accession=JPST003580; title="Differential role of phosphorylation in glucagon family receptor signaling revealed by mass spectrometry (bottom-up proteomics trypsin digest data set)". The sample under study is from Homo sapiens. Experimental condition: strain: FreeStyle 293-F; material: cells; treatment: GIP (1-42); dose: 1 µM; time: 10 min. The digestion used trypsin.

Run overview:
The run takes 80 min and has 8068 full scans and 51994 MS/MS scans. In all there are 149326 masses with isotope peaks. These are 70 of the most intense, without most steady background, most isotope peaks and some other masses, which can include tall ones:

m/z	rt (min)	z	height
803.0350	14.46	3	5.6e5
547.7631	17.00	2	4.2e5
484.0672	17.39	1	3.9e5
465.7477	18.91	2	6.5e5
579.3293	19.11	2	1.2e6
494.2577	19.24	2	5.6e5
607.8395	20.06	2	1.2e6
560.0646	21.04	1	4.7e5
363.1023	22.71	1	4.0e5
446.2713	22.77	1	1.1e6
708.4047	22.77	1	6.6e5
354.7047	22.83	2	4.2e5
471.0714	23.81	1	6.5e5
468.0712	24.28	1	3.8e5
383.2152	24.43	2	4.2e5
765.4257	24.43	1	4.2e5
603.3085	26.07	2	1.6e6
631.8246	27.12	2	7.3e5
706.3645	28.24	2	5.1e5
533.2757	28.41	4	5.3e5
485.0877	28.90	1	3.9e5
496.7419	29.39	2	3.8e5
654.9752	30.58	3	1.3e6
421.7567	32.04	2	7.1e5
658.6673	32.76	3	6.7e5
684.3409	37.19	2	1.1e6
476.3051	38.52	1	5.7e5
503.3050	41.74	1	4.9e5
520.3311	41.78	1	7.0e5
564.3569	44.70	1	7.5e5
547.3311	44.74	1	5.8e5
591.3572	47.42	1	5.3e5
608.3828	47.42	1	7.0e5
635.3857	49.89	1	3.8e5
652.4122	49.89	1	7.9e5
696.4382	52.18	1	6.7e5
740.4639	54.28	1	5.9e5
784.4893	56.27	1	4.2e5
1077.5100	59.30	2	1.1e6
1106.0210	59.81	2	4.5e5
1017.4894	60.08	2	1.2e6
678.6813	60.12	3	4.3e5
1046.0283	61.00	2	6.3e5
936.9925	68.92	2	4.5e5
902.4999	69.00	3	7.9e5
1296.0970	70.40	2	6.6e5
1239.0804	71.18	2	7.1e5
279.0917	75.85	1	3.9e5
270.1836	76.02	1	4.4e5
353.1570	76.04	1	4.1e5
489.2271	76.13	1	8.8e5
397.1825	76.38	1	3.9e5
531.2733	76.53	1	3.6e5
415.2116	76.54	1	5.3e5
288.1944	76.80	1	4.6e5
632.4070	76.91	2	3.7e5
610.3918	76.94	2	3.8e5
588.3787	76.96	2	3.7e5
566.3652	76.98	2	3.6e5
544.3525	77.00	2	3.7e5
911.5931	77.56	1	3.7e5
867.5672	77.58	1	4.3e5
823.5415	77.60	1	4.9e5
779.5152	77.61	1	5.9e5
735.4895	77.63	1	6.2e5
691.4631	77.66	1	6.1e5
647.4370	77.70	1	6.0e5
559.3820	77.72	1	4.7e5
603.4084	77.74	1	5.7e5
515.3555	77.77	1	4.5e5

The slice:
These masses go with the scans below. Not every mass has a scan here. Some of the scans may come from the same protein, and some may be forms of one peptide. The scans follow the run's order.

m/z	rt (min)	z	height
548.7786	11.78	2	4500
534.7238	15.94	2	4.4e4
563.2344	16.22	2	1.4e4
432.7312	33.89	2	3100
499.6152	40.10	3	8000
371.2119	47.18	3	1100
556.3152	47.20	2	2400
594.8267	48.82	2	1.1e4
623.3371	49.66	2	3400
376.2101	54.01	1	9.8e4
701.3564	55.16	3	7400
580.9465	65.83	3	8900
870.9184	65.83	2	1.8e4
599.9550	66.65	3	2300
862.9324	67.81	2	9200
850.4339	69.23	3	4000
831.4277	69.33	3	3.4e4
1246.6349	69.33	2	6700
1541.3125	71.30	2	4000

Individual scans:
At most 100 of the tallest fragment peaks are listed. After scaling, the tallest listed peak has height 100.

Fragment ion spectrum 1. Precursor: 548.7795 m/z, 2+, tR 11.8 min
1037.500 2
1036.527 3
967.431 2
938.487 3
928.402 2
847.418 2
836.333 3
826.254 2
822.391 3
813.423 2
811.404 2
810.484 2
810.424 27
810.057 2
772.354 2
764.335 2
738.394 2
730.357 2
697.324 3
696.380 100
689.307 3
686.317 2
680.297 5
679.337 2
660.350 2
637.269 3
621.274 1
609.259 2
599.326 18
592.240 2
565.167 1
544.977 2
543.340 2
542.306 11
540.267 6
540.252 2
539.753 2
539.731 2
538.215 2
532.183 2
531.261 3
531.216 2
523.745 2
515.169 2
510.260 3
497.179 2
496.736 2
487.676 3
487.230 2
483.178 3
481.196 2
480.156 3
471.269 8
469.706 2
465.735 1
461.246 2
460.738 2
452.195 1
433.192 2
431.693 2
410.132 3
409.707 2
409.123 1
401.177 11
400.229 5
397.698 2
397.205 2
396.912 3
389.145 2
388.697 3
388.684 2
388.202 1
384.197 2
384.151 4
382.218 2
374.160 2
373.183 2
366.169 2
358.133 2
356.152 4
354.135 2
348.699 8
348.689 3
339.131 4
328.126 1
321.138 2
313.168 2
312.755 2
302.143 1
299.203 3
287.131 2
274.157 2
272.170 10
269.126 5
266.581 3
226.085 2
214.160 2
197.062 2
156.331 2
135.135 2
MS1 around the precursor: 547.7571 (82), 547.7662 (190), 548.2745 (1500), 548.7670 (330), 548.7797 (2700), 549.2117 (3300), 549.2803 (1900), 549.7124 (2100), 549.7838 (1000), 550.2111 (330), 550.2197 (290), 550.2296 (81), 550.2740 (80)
Peak labels: y2 +PR (272.170) | y3 +Q (400.229) | y4 +A (471.269) | y5 +A (542.306) | y6 +G (599.326) | y7 +P (696.380) | y7++ (348.689) | y8 +N (810.424) | y9 +Q (938.487) | b3 +ASQ (287.131) | b4 +N (401.177) | b8 (697.324) | y3-H2O (382.218) | y8-NH3++ (397.205) | b3-H2O (269.126) | b4-NH3 (384.151) | b5-NH3 (481.196) | b6-NH3 (538.215) | b7-NH3 (609.259) | b8-NH3 (680.297) | a4 (373.183) | p-NH3++ (540.267)
Call: ASQNPGAAQPR (99%)
From: Melanoma-associated antigen D1 (MAGED1, Q9Y5V3)
Probably co-isolated: NM[+15.9949]M[+15.9949]AAC[+57.0215]DPR [z=2] - b3 (409.123) | b4 (480.156) | y6 (689.307) | b7 (826.254) | y7 (836.333)

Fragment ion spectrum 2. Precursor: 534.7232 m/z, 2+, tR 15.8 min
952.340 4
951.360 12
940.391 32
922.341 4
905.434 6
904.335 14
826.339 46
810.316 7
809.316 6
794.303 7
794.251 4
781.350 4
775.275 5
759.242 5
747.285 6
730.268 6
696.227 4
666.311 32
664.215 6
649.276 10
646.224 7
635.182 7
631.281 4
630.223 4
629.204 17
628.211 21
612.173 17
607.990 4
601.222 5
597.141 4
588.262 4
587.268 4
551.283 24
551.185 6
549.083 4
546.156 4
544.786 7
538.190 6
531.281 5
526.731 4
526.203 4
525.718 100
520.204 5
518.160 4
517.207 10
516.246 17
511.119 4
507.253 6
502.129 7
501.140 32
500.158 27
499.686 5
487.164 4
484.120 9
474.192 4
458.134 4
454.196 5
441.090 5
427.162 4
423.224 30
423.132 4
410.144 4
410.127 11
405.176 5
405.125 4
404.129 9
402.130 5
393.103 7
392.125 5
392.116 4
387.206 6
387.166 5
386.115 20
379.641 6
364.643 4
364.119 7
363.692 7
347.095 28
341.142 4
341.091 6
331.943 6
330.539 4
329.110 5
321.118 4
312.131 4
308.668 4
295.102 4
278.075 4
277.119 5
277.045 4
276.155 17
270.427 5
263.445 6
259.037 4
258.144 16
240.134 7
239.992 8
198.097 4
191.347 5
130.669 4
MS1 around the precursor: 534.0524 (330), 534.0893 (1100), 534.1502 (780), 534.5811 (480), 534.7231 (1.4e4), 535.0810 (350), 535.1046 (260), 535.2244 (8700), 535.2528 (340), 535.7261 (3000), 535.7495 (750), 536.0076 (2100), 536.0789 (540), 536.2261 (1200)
Peak labels: y2 +EK (276.155) | y3 +F (423.224) | y4 +Q (551.283) | y5 +D (666.311) | y6 +C[+57.0215] (826.339) | y7 +N (940.391) | b4 (518.160) | b5 +Q (646.224) | b7 +FE (922.341) | y2-H2O (258.144) | y5-NH3 (649.276) | y6-NH3 (809.316) | b3-NH3 (386.115) | b4-H2O (500.158) | b4-NH3 (501.140) | b5-H2O (628.211) | b5-NH3 (629.204) | b6-H2O (775.275) | b7-H2O (904.335) | p-H2O++ (525.718) | p-NH3++ (526.203) | int FE (277.119) | int QFE-H2O (387.166) | int QFE (405.176) | int DQFE (520.204)
Call: QNC[+57.0215]DQFEK (99%)
From: Albumin (ALB, P02769, Bos taurus), a common contaminant

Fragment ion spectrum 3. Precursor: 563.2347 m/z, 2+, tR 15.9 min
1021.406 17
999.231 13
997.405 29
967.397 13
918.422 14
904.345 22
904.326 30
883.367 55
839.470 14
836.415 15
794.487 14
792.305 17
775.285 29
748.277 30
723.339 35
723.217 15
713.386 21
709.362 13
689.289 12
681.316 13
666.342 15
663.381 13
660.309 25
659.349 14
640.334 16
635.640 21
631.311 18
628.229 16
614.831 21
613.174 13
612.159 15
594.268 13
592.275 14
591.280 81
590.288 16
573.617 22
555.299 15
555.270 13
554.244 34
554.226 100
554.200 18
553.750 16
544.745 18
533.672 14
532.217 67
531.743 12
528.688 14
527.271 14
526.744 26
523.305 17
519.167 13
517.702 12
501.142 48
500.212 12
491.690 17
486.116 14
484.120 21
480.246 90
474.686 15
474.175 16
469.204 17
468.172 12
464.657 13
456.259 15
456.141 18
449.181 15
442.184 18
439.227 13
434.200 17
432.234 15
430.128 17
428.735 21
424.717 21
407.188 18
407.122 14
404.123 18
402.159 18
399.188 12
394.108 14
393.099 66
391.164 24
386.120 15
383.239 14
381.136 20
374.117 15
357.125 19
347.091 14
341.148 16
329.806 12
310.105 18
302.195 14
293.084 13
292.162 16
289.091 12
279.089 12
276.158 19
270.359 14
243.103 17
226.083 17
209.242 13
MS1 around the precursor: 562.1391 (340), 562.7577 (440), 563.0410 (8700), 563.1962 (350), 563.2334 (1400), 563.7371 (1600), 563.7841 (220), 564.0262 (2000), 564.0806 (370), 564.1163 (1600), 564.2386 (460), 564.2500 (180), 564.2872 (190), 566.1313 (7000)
Against scan 2, this peptide measures about 57.02 Da heavier. Shifted by that mass: scan 2's y3 to 480.246, y5 to 723.339, y6 to 883.367, y7 to 997.405.
Peak labels: y3 +FE[+57.0215]K (480.246) | y5 +DQ (723.339) | y6 +C[+57.0215] (883.367) | y6++ (442.184) | y7 +N (997.405) | y4-H2O (590.288) | y4-NH3 (591.280) | b2-NH3 (226.083) | b4-NH3 (501.142) | b6-H2O (775.285) | p-H2O++ (554.226) | int DQF (391.164) | int C[+57.0215]DQ (404.123)
Call: QNC[+57.0215]DQFE[+57.0215]K (55%)
From: Albumin (ALB, P02769, Bos taurus), a common contaminant, if the peptide is right

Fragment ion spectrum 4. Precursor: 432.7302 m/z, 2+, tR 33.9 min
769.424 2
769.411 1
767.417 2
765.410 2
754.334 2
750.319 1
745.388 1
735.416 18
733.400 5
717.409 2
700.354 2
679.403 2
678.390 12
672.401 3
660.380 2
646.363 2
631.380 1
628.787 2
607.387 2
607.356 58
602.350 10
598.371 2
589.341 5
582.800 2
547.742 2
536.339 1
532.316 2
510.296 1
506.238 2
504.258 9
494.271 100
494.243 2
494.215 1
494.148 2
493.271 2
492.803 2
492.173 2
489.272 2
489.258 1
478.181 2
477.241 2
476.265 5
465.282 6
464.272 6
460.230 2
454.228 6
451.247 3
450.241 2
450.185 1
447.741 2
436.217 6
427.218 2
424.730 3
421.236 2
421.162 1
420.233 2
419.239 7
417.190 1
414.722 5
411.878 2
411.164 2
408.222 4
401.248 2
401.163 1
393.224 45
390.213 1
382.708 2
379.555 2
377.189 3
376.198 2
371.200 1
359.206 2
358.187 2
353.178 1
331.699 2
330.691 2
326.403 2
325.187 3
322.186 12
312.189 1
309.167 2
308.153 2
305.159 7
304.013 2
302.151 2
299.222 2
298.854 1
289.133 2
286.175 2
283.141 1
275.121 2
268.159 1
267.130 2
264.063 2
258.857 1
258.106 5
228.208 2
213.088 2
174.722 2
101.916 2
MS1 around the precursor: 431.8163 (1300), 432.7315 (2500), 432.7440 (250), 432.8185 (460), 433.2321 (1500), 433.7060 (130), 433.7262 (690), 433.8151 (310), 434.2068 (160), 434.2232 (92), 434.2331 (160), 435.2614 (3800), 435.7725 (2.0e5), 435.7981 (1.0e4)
Peak labels: y2 +FR (322.186) | y3 +A (393.224) | y4 +T (494.271) | y5 +L (607.356) | y6 +A (678.390) | y7 +G (735.416) | b3 +EGA (258.106) | b4 +L (371.200) | y2-NH3 (305.159) | y3-NH3 (376.198) | y4-H2O (476.265) | y4-NH3 (477.241) | y5-H2O (589.341) | y6-H2O (660.380) | y6-H2O++ (330.691) | y7-H2O (717.409) | y7-H2O++ (359.206) | b4-H2O (353.178) | b5-H2O (454.228) | int ALT (286.175)
Call: EGALTAFR (99%)
From: 26S proteasome non-ATPase regulatory subunit 6 (PSMD6, Q15008)

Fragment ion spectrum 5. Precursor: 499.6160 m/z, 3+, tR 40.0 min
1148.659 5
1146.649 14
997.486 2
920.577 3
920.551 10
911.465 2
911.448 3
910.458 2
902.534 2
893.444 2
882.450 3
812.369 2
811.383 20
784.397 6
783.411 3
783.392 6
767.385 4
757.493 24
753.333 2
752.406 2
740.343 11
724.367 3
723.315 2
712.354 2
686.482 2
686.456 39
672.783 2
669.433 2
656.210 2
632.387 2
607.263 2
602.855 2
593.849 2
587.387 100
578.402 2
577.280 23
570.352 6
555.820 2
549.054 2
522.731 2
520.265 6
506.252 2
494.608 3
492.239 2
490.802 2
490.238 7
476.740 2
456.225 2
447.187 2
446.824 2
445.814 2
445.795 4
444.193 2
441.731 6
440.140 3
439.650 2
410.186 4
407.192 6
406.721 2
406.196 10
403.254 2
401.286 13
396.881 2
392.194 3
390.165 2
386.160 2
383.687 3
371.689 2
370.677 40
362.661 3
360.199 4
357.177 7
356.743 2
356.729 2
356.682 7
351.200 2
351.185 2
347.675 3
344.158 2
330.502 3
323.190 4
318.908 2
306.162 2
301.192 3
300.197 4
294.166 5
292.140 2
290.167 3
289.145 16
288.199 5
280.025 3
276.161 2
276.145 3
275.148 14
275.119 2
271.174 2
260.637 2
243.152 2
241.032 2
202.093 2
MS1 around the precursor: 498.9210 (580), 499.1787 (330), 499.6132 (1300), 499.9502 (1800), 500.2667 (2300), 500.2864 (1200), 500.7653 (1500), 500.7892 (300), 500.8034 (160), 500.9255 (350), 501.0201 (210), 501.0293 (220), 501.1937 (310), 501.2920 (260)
Peak labels: y2 +LR (288.199) | y3 +L (401.286) | y5 +SV (587.387) | y6 +V (686.456) | y7 +A (757.493) | y8 +Y (920.551) | y10 +PE (1146.649) | b2 +[+57.0215]-RH (351.185) | b4 +PE (577.280) | b4++ (289.145) | b5 +Y (740.343) | b5++ (370.677) | b6 +A (811.383) | b6++ (406.196) | b7 +V (910.458) | b8 +S (997.486) | y2-NH3 (271.174) | y6-NH3 (669.433) | y8-H2O (902.534) | b5-NH3 (723.315) | b8-H2O++ (490.238) | a2 (323.190) | a5 (712.354) | a6 (783.392) | a7 (882.450) | int PEY (390.165) | b7 13C (911.465)
Call: [+57.0215]-RHPEYAVSVLLR (65%); alternatively RH[+57.0215]PEYAVSVLLR (5%)
The peaks do not settle the modification site.
From: Albumin (ALB, P02769, Bos taurus), a common contaminant, if the peptide is right

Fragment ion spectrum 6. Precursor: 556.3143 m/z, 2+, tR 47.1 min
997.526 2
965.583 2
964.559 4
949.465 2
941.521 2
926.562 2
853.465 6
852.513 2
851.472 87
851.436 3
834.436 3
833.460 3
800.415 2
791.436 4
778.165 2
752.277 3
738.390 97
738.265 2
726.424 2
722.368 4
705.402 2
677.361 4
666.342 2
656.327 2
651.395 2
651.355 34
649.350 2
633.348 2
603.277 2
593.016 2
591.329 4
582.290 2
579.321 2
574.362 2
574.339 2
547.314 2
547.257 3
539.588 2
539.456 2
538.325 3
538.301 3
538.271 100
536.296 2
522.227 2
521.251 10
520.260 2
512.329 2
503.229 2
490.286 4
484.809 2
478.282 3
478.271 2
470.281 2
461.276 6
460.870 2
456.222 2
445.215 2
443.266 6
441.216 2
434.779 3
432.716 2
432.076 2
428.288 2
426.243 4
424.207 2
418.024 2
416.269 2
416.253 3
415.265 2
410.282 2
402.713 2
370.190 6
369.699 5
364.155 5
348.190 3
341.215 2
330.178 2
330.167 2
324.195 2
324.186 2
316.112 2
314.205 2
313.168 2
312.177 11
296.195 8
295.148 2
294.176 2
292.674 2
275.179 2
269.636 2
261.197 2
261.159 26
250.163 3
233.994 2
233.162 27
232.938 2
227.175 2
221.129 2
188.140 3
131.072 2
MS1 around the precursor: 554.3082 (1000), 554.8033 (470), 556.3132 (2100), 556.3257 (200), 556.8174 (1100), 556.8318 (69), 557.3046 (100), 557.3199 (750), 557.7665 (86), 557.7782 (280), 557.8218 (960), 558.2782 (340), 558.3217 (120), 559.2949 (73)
Peak labels: y2 +HR (312.177) | y3 +E (441.216) | y4 +P (538.271) | y4++ (269.636) | y5 +L (651.355) | y6 +S (738.390) | y6++ (369.699) | y7 +L (851.472) | y7++ (426.243) | y8 +L (964.559) | b2 +FL (261.159) | b4 +LS (461.276) | b5 +L (574.362) | y2-NH3 (295.148) | y4-H2O (520.260) | y4-NH3 (521.251) | y5-H2O (633.348) | y7-H2O (833.460) | y7-NH3 (834.436) | b4-H2O (443.266) | a2 (233.162) | p-H2O++ (547.314) | int LL (227.175) | int LLS-H2O (296.195) | int LLS (314.205)
Call: FLLSLPEHR (99%)
From: 26S proteasome non-ATPase regulatory subunit 6 (PSMD6, Q15008)

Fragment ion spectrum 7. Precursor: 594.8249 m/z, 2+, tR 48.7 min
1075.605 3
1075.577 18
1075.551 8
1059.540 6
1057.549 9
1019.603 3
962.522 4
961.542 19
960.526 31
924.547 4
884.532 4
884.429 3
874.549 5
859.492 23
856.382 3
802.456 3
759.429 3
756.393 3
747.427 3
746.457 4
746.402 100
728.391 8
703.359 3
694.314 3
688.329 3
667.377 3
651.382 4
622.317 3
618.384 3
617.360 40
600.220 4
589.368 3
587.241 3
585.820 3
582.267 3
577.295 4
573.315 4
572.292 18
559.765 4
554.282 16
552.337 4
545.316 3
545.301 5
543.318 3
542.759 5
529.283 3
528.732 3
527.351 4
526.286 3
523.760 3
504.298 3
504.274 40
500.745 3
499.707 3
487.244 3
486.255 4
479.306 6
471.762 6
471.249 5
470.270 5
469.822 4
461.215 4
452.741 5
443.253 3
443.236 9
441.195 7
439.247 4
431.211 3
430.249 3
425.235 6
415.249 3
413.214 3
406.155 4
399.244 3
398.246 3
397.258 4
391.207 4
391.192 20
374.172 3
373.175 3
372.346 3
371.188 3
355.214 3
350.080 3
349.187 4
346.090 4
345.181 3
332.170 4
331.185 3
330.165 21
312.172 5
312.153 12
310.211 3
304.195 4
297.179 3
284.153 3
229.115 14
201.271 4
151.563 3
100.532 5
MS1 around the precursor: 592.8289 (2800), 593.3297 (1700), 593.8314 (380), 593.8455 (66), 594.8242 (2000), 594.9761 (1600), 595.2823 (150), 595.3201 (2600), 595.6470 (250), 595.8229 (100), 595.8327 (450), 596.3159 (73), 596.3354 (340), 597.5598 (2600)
Peak labels: y3 +TDR (391.192) | y4 +I (504.274) | y5 +I (617.360) | y6 +E (746.402) | y7 +I (859.492) | y7++ (430.249) | y8 +T (960.526) | y9 +D (1075.551) | b2 +ID (229.115) | b3 +T (330.165) | b4 +I (443.253) | b5 +E (572.292) | y3-NH3 (374.172) | y4-NH3 (487.244) | y6-H2O (728.391) | y8-H2O++ (471.762) | y9-H2O (1057.549) | y9-H2O++ (529.283) | b3-H2O (312.153) | b4-H2O (425.235) | b5-H2O (554.282) | b6-H2O (667.377) | p-H2O++ (585.820)
Call: IDTIEIITDR (99%)
From: Heterogeneous nuclear ribonucleoproteins A2/B1 (HNRNPA2B1, P22626)

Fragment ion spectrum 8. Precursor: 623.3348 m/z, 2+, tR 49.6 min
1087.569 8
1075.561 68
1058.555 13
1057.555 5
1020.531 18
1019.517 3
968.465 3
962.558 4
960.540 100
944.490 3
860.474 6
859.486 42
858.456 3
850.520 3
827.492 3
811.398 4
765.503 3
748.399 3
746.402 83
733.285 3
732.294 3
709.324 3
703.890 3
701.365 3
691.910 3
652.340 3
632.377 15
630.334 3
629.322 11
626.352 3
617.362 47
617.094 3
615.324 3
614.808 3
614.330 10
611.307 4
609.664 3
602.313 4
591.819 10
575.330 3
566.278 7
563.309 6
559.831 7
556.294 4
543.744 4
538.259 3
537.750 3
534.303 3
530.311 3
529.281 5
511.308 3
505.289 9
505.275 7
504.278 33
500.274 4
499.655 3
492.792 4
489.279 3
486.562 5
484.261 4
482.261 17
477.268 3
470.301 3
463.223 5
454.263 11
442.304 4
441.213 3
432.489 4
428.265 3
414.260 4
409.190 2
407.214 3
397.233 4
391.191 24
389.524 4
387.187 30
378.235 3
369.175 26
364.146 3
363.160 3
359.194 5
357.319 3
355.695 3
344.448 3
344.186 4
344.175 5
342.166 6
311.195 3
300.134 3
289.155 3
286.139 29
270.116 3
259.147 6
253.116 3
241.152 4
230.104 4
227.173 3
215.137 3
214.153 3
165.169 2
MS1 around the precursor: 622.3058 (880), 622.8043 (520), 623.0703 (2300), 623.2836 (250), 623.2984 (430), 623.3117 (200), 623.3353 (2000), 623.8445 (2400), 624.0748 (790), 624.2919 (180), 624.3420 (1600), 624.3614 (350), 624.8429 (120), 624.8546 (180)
Compared with scan 7, this peptide measures about 57.02 Da heavier. The peaks in common include that scan's y3, y4, y5, y6, y7, y8 and y9. Shifted by that mass: scan 7's b2 to 286.139, b3 to 387.187, b4 to 500.274, b5 to 629.322.
Peak labels: y3 +TDR (391.191) | y4 +I (504.278) | y5 +I (617.362) | y6 +E (746.402) | y7 +I (859.486) | y8 +T (960.540) | y9 +D (1075.561) | b2 +[+57.0215]-ID (286.139) | b3 +T (387.187) | b4 +I (500.274) | b5 +E (629.322) | y9-H2O (1057.555) | y9-H2O++ (529.281) | b3-H2O (369.175) | b4-H2O (482.261) | b5-H2O (611.307) | a3 (359.194) | p-H2O++ (614.330) | int TI (215.137)
Call: [+57.0215]-IDTIEIITDR (85%)
From: Heterogeneous nuclear ribonucleoproteins A2/B1 (HNRNPA2B1, P22626)

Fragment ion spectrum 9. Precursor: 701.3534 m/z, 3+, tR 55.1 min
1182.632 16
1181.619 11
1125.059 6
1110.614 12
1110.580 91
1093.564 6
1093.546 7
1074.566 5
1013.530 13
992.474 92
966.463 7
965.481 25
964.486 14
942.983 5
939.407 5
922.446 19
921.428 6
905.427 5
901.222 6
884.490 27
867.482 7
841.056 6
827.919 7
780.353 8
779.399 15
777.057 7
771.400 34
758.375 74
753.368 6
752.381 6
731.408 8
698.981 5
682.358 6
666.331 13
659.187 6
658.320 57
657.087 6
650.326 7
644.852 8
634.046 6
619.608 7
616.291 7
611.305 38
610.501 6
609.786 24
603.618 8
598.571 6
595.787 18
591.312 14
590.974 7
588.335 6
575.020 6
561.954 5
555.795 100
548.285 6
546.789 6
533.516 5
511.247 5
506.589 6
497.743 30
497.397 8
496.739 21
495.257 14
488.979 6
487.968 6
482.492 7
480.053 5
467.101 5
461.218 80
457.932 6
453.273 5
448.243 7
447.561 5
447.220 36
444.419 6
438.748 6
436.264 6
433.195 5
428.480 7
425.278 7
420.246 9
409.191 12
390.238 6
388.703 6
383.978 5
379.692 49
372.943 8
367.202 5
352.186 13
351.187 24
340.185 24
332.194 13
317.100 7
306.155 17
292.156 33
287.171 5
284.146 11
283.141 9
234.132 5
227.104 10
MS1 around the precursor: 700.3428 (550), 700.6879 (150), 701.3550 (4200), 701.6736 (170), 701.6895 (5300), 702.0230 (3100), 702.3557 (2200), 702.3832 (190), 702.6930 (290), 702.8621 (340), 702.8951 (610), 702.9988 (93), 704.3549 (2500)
Peak labels: y3 +ANK (332.194) | y4 +Y (495.257) | y5 +Y (658.320) | y6 +L (771.400) | y7 +L (884.490) | y8 +E (1013.530) | y9 +P (1110.580) | y9++ (555.795) | y10 +A (1181.619) | y10++ (591.312) | y13++ +YFY (827.919) | b2 +[+57.0215]-RH (351.187) | b3 +P (448.243) | b4 +Y (611.305) | b4++ (306.155) | b5 +F (758.375) | b5++ (379.692) | b6 +Y (921.428) | b6++ (461.218) | b7 +A (992.474) | b7++ (496.739) | b9++ +PE (609.786) | b10++ +L (666.331) | y9-NH3 (1093.564) | y9-H2O++ (546.789) | a3 (420.246) | int PE (227.104) | int PEL (340.185) | int LLY (390.238) | int PELL (453.273) | int PELLYY (779.399) | y10 13C (1182.632)
Call: [+57.0215]-RHPYFYAPELLYYANK (70%); alternatively RH[+57.0215]PYFYAPELLYYANK (5%)
The peaks do not settle the modification site.
From: Albumin (ALB, P02769, Bos taurus), a common contaminant, if the peptide is right

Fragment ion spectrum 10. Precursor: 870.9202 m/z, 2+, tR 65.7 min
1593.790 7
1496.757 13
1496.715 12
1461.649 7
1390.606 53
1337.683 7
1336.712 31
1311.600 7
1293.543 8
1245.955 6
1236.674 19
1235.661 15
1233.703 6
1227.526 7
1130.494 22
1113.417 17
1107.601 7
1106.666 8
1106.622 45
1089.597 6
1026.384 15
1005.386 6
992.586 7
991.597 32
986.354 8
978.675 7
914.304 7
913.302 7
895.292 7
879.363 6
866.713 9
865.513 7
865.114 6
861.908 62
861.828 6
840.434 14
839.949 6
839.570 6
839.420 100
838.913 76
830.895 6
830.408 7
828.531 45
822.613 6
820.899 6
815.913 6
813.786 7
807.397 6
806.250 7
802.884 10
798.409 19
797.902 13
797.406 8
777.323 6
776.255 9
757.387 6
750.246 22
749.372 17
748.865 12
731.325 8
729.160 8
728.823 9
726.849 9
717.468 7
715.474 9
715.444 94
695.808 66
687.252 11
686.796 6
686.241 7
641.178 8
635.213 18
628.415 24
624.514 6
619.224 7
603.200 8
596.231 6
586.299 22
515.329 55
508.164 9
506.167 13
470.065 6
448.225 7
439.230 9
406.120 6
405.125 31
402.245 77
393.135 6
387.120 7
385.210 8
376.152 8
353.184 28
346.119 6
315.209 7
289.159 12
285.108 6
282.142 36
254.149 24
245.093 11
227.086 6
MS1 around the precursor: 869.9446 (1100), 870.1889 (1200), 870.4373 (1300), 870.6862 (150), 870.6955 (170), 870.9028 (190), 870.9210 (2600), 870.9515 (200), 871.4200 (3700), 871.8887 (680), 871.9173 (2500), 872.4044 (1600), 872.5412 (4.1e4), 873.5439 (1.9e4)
Peak labels: y2 +NR (289.159) | y3 +L (402.245) | y4 +I (515.329) | y5 +L (628.415) | y6 +S (715.444) | y7 +L (828.531) | y8 +Y (991.597) | y9 +D (1106.622) | y10 +E (1235.661) | y11 +T (1336.712) | y12 +C[+57.0215] (1496.757) | y12++ (748.865) | y13 +P (1593.790) | y13++ (797.406) | b2 +M[+15.9949]P (245.093) | b3 +C[+57.0215] (405.125) | b4 +T (506.167) | b5 +E (635.213) | b6 +D (750.246) | b7 +Y (913.302) | b8 +L (1026.384) | b9 +S (1113.417) | y9-NH3 (1089.597) | b2-H2O (227.086) | b3-H2O (387.120) | b6-CH4SO (686.241) | b7-H2O (895.292) | p-CH4SO++ (838.913) | p-H2O++ (861.908) | y12++ 13C (749.372) | y13++ 13C (797.902) | y13++ 13C2 (798.409) | p-CH4SO++ 13C (839.420) | b7 13C (914.304) | y10 13C (1236.674)
Call: M[+15.9949]PC[+57.0215]TEDYLSLILNR (99%)
From: Albumin (ALB, P02769, Bos taurus), a common contaminant

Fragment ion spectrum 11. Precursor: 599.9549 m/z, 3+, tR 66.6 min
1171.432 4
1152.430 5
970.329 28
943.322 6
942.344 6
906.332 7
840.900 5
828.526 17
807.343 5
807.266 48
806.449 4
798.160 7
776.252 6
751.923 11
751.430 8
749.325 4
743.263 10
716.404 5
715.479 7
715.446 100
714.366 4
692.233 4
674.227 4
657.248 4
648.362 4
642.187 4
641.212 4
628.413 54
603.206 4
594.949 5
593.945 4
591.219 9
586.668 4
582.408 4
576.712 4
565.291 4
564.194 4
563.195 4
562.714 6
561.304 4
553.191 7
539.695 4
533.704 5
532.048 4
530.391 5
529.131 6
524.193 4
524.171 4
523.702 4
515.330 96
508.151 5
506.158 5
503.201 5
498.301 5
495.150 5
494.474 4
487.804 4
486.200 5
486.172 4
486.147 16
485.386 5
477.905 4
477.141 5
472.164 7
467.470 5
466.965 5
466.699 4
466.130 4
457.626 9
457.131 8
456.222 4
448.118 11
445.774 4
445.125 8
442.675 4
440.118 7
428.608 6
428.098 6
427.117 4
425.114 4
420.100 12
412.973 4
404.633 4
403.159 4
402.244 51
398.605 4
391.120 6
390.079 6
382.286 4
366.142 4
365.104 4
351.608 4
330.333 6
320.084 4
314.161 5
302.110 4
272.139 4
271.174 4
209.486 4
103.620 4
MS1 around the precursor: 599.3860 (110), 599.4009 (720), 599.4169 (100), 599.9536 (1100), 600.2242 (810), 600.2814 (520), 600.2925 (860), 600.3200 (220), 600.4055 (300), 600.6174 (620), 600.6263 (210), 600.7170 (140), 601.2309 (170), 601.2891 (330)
Relative to scan 10, the neutral mass is about 57.02 Da heavier. Shared peaks include that scan's y3, y4, y5, y6 and y7. Shifted by that mass: scan 10's b4 to 563.195, b5 to 692.233, b6 to 807.266, b7 to 970.329.
Peak labels: y3 +LNR (402.244) | y4 +I (515.330) | y5 +L (628.413) | y6 +S (715.446) | y7 +L (828.526) | b4 (563.195) | b5 +E (692.233) | b6 +D (807.266) | b7 +Y (970.329) | y2-NH3 (272.139) | y4-NH3 (498.301) | b5-H2O (674.227) | b6-CH4SO (743.263) | b7-CH4SO (906.332) | b9-H2O (1152.430) | p-H2O+++ (593.945) | int C[+57.0215]TED (506.158) | int PC[+57.0215]TED (603.206)
Call: [+57.0215]-M[+15.9949]PC[+57.0215]TEDYLSLILNR (70%)
From: Albumin (ALB, P02769, Bos taurus), a common contaminant, if the peptide is right

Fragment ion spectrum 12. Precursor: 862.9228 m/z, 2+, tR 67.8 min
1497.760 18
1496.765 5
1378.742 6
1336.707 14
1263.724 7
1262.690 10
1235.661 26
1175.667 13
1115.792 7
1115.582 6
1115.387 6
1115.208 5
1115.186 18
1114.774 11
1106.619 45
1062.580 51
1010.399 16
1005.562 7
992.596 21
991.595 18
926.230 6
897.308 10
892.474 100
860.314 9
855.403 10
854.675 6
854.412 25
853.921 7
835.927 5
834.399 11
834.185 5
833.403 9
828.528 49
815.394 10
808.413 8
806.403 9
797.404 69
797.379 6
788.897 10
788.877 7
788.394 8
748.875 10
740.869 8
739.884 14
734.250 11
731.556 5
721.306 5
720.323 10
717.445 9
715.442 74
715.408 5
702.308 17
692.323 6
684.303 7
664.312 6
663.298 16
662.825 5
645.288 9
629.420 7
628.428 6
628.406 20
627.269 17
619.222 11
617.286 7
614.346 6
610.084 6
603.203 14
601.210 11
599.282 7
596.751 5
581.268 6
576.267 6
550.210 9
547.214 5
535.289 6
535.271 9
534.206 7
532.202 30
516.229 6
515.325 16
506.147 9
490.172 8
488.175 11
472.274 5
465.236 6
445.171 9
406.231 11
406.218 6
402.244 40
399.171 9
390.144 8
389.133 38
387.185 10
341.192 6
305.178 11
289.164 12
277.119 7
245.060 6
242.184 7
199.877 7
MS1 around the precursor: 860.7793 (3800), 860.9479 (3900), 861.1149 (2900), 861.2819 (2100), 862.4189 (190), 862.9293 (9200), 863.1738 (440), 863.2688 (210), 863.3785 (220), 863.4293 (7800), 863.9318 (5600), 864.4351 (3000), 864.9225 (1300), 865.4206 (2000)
Relative to scan 10, the neutral mass is about 15.99 Da lighter. Shared peaks include that scan's y7, y8, y9, y10, y11, y12, y12++ and y13++. Shifted by that mass: scan 10's b3 to 389.133, b4 to 490.172, b5 to 619.222, b6 to 734.250, b7 to 897.308.
Peak labels: y2 +NR (289.164) | y3 +L (402.244) | y4 +I (515.325) | y5 +L (628.406) | y6 +S (715.442) | y7 +L (828.528) | y8 +Y (991.595) | y9 +D (1106.619) | y10 +E (1235.661) | y11 +T (1336.707) | y12 +C[+57.0215] (1496.765) | y12++ (748.875) | y13++ +P (797.404) | b3 +MPC[+57.0215] (389.133) | b4 +T (490.172) | b5 +E (619.222) | b6 +D (734.250) | b7 +Y (897.308) | b8 +L (1010.399) | y12-H2O++ (739.884) | y13-H2O++ (788.394) | y13-NH3++ (788.897) | b5-H2O (601.210) | p-H2O++ (853.921) | p-NH3++ (854.412) | y8 13C (992.596)
Call: MPC[+57.0215]TEDYLSLILNR (99%)
From: Albumin (ALB, P02769, Bos taurus), a common contaminant
Probably co-isolated: EFADSLGIPFLETSAK [z=2] - b2 (277.119) | y4 (406.231) | y5 (535.271) | b5 (550.210) | b6 (663.298) | b7 (720.323) | b8 (833.403) | y8 (892.474) | y9 (1005.562) | y10 (1062.580) | y11 (1175.667) | y12 (1262.690)

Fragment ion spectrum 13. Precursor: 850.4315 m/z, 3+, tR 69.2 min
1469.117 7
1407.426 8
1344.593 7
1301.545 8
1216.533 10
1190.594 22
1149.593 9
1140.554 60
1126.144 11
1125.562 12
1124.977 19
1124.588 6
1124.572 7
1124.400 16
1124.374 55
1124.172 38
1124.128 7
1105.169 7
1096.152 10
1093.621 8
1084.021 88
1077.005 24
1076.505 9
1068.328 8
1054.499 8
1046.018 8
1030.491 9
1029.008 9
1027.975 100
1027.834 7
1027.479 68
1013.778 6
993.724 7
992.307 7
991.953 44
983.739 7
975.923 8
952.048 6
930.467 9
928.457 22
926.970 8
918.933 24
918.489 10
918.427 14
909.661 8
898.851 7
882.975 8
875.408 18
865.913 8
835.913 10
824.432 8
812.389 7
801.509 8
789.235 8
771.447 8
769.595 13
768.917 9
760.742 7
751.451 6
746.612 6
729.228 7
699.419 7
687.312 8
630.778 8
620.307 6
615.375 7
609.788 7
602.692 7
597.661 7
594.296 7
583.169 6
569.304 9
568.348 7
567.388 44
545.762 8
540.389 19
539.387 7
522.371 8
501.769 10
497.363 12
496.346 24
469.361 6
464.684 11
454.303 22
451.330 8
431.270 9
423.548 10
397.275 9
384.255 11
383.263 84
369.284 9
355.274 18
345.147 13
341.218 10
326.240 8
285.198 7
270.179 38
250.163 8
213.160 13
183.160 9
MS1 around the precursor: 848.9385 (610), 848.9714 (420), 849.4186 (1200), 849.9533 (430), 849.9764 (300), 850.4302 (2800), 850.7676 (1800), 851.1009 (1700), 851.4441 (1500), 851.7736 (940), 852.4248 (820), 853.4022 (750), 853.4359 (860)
Peak labels: y4 (569.304) | y7 +PFD (928.457) | y9 +QC[+57.0215] (1216.533) | y10 +Q (1344.593) | y14++ (918.427) | y15++ +F (991.953) | y16++ +A (1027.479) | y17++ +I (1084.021) | y18++ +L (1140.554) | b3 +GLV (270.179) | b4 +L (383.263) | b5 +I (496.346) | b6 +A (567.388) | y13-H2O++ (865.913) | a6 (539.387) | int LVL (326.240) | y14++ 13C (918.933) | y16++ 13C (1027.975)
Call: GLVLIAFSQYLQQC[+57.0215]PFDEH[+57.0215]VK (30%); alternatively GLVLIAFSQYLQQC[+57.0215]PFDE[+57.0215]HVK (10%)
The peaks do not settle the modification site.
From: Albumin (ALB, P02769, Bos taurus), a common contaminant, if the peptide is right

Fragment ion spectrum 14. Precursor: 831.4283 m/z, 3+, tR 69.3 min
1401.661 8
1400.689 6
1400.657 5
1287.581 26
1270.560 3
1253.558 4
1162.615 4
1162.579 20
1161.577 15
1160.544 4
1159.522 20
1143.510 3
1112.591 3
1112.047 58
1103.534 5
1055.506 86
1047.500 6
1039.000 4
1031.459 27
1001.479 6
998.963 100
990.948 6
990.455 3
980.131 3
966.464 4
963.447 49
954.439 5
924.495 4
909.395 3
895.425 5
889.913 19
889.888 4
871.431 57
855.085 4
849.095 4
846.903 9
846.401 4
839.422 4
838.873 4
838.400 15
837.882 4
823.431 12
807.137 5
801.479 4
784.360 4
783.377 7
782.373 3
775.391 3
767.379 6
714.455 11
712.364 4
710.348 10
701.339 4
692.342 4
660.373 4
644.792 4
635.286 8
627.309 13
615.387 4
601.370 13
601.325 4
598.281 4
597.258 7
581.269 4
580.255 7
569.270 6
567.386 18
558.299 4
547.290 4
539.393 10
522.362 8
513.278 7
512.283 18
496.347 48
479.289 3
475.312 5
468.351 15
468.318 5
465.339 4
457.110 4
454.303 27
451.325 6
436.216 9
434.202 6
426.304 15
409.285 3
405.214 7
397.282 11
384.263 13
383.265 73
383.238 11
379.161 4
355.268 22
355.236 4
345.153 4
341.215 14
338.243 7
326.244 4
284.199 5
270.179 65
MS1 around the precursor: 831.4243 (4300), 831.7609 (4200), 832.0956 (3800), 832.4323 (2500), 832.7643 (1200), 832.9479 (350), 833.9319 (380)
Peak labels: y3 +HVK (383.238) | y4 +E (512.283) | y5 +D (627.309) | y7 +PF (871.431) | y7++ (436.216) | y8 +C[+57.0215] (1031.459) | y9 +Q (1159.522) | y9++ (580.255) | y10 +Q (1287.581) | y11 +L (1400.657) | y12++ +Y (782.373) | y13++ +Q (846.401) | y14++ +S (889.913) | y15++ +F (963.447) | y16++ +A (998.963) | y17++ +I (1055.506) | y18++ +L (1112.047) | y19++ +V (1161.577) | b3 +GLV (270.179) | b4 +L (383.265) | b5 +I (496.347) | b6 +A (567.386) | b7 +F (714.455) | b8 +S (801.479) | y10-NH3 (1270.560) | y10-H2O++ (635.286) | y13-NH3++ (837.882) | y15-H2O++ (954.439) | y16-NH3++ (990.455) | y18-NH3++ (1103.534) | a4 (355.268) | a5 (468.351) | a6 (539.393) | int LVL (326.244) | int SQY (379.161) | int VLIA (397.282) | int QYL (405.214) | int AFSQ (434.202) | y16-NH3++ 13C (990.948) | y11 13C (1401.661)
Call: GLVLIAFSQYLQQC[+57.0215]PFDEHVK (99%)
From: Albumin (ALB, P02769, Bos taurus), a common contaminant

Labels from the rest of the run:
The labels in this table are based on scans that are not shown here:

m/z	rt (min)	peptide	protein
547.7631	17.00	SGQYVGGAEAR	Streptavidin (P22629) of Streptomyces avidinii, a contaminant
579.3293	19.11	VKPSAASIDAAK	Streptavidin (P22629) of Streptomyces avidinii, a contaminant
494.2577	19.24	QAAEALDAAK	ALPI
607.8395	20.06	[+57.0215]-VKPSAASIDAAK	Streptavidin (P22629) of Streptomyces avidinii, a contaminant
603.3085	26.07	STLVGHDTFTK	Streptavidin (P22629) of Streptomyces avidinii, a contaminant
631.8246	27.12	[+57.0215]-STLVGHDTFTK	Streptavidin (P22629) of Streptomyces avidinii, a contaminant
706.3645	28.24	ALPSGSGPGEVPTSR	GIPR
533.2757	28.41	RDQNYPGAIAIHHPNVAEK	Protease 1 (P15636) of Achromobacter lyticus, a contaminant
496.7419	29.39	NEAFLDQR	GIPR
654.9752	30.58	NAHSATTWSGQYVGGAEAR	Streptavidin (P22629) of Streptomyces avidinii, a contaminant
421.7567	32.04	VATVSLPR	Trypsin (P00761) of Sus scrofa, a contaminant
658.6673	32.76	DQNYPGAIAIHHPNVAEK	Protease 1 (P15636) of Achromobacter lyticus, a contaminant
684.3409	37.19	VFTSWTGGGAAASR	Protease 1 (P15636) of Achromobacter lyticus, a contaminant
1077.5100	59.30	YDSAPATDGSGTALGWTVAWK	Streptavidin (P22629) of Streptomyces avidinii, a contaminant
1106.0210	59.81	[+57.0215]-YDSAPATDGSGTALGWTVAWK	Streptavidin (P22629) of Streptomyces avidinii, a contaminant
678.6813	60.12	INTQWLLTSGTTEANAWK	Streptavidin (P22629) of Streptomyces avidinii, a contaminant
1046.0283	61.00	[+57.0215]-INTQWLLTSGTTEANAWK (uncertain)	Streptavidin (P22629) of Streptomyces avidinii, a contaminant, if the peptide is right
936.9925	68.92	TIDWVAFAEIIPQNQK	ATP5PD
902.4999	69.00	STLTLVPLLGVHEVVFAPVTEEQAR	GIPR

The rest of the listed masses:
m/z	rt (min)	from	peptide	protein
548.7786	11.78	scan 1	ASQNPGAAQPR	MAGED1
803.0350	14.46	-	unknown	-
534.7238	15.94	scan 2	QNC[+57.0215]DQFEK	ALB of Bos taurus, a contaminant
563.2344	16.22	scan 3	QNC[+57.0215]DQFE[+57.0215]K (uncertain)	ALB of Bos taurus, a contaminant, if the peptide is right
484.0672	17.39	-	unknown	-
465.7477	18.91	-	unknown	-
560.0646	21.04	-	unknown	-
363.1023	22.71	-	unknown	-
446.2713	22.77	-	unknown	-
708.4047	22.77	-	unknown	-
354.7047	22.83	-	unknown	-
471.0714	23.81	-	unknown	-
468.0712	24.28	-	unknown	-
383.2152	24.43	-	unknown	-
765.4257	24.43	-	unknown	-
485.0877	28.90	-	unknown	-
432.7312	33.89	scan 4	EGALTAFR	PSMD6
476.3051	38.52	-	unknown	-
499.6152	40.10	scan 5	[+57.0215]-RHPEYAVSVLLR (uncertain)	ALB of Bos taurus, a contaminant, if the peptide is right
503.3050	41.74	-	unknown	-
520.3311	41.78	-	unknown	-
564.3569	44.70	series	probably a PEG-type polymer or detergent, one of a series with steps of C2H4O	-
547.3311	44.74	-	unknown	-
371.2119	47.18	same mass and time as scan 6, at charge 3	FLLSLPEHR	PSMD6
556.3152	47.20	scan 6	FLLSLPEHR	PSMD6
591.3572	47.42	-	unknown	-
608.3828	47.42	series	probably a PEG-type polymer or detergent, one of a series with steps of C2H4O	-
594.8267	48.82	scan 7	IDTIEIITDR	HNRNPA2B1
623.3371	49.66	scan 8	[+57.0215]-IDTIEIITDR	HNRNPA2B1
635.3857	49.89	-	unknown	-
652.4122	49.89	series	probably a PEG-type polymer or detergent, one of a series with steps of C2H4O	-
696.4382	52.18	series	probably a PEG-type polymer or detergent, one of a series with steps of C2H4O	-
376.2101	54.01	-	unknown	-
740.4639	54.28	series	probably a PEG-type polymer or detergent, one of a series with steps of C2H4O	-
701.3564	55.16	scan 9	[+57.0215]-RHPYFYAPELLYYANK (uncertain)	ALB of Bos taurus, a contaminant, if the peptide is right
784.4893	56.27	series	probably a PEG-type polymer or detergent, one of a series with steps of C2H4O	-
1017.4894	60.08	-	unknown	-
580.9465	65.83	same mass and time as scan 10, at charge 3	M[+15.9949]PC[+57.0215]TEDYLSLILNR	ALB of Bos taurus, a contaminant
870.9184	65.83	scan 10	M[+15.9949]PC[+57.0215]TEDYLSLILNR	ALB of Bos taurus, a contaminant
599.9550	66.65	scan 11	[+57.0215]-M[+15.9949]PC[+57.0215]TEDYLSLILNR (uncertain)	ALB of Bos taurus, a contaminant, if the peptide is right
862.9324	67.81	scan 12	MPC[+57.0215]TEDYLSLILNR	ALB of Bos taurus, a contaminant
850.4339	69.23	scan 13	GLVLIAFSQYLQQC[+57.0215]PFDEH[+57.0215]VK (only a guess)	ALB of Bos taurus, a contaminant, if the peptide is right
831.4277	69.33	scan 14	GLVLIAFSQYLQQC[+57.0215]PFDEHVK	ALB of Bos taurus, a contaminant
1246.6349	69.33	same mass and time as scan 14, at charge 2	GLVLIAFSQYLQQC[+57.0215]PFDEHVK	ALB of Bos taurus, a contaminant
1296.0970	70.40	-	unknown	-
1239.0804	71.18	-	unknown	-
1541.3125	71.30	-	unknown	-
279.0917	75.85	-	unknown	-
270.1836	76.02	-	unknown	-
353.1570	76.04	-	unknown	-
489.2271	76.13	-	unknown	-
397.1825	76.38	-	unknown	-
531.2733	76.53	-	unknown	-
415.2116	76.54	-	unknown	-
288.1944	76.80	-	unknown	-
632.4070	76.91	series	probably a PEG-type polymer or detergent, one of a series with steps of C2H4O	-
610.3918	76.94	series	probably a PEG-type polymer or detergent, one of a series with steps of C2H4O	-
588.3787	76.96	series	probably a PEG-type polymer or detergent, one of a series with steps of C2H4O	-
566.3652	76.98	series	probably a PEG-type polymer or detergent, one of a series with steps of C2H4O	-
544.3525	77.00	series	probably a PEG-type polymer or detergent, one of a series with steps of C2H4O	-
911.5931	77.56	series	probably a PEG-type polymer or detergent, one of a series with steps of C2H4O	-
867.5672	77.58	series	probably a PEG-type polymer or detergent, one of a series with steps of C2H4O	-
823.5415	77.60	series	probably a PEG-type polymer or detergent, one of a series with steps of C2H4O	-
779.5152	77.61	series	probably a PEG-type polymer or detergent, one of a series with steps of C2H4O	-
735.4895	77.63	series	probably a PEG-type polymer or detergent, one of a series with steps of C2H4O	-
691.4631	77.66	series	probably a PEG-type polymer or detergent, one of a series with steps of C2H4O	-
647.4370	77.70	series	probably a PEG-type polymer or detergent, one of a series with steps of C2H4O	-
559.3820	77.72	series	probably a PEG-type polymer or detergent, one of a series with steps of C2H4O	-
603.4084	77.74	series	probably a PEG-type polymer or detergent, one of a series with steps of C2H4O	-
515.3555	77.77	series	probably a PEG-type polymer or detergent, one of a series with steps of C2H4O	-

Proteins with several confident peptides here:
- Scans 2, 10, 12 and 14: 3 peptides of Albumin (ALB, P02769, Bos taurus), a common contaminant. These scans cover residues 45-65, 413-420 and 469-482 of its 607 residues. Scans 3, 5, 9, 11 and 13 may belong here too.
- Scans 4 and 6: 2 peptides of 26S proteasome non-ATPase regulatory subunit 6 (PSMD6, Q15008). These scans cover residues 24-32 and 118-125 of its 389 residues.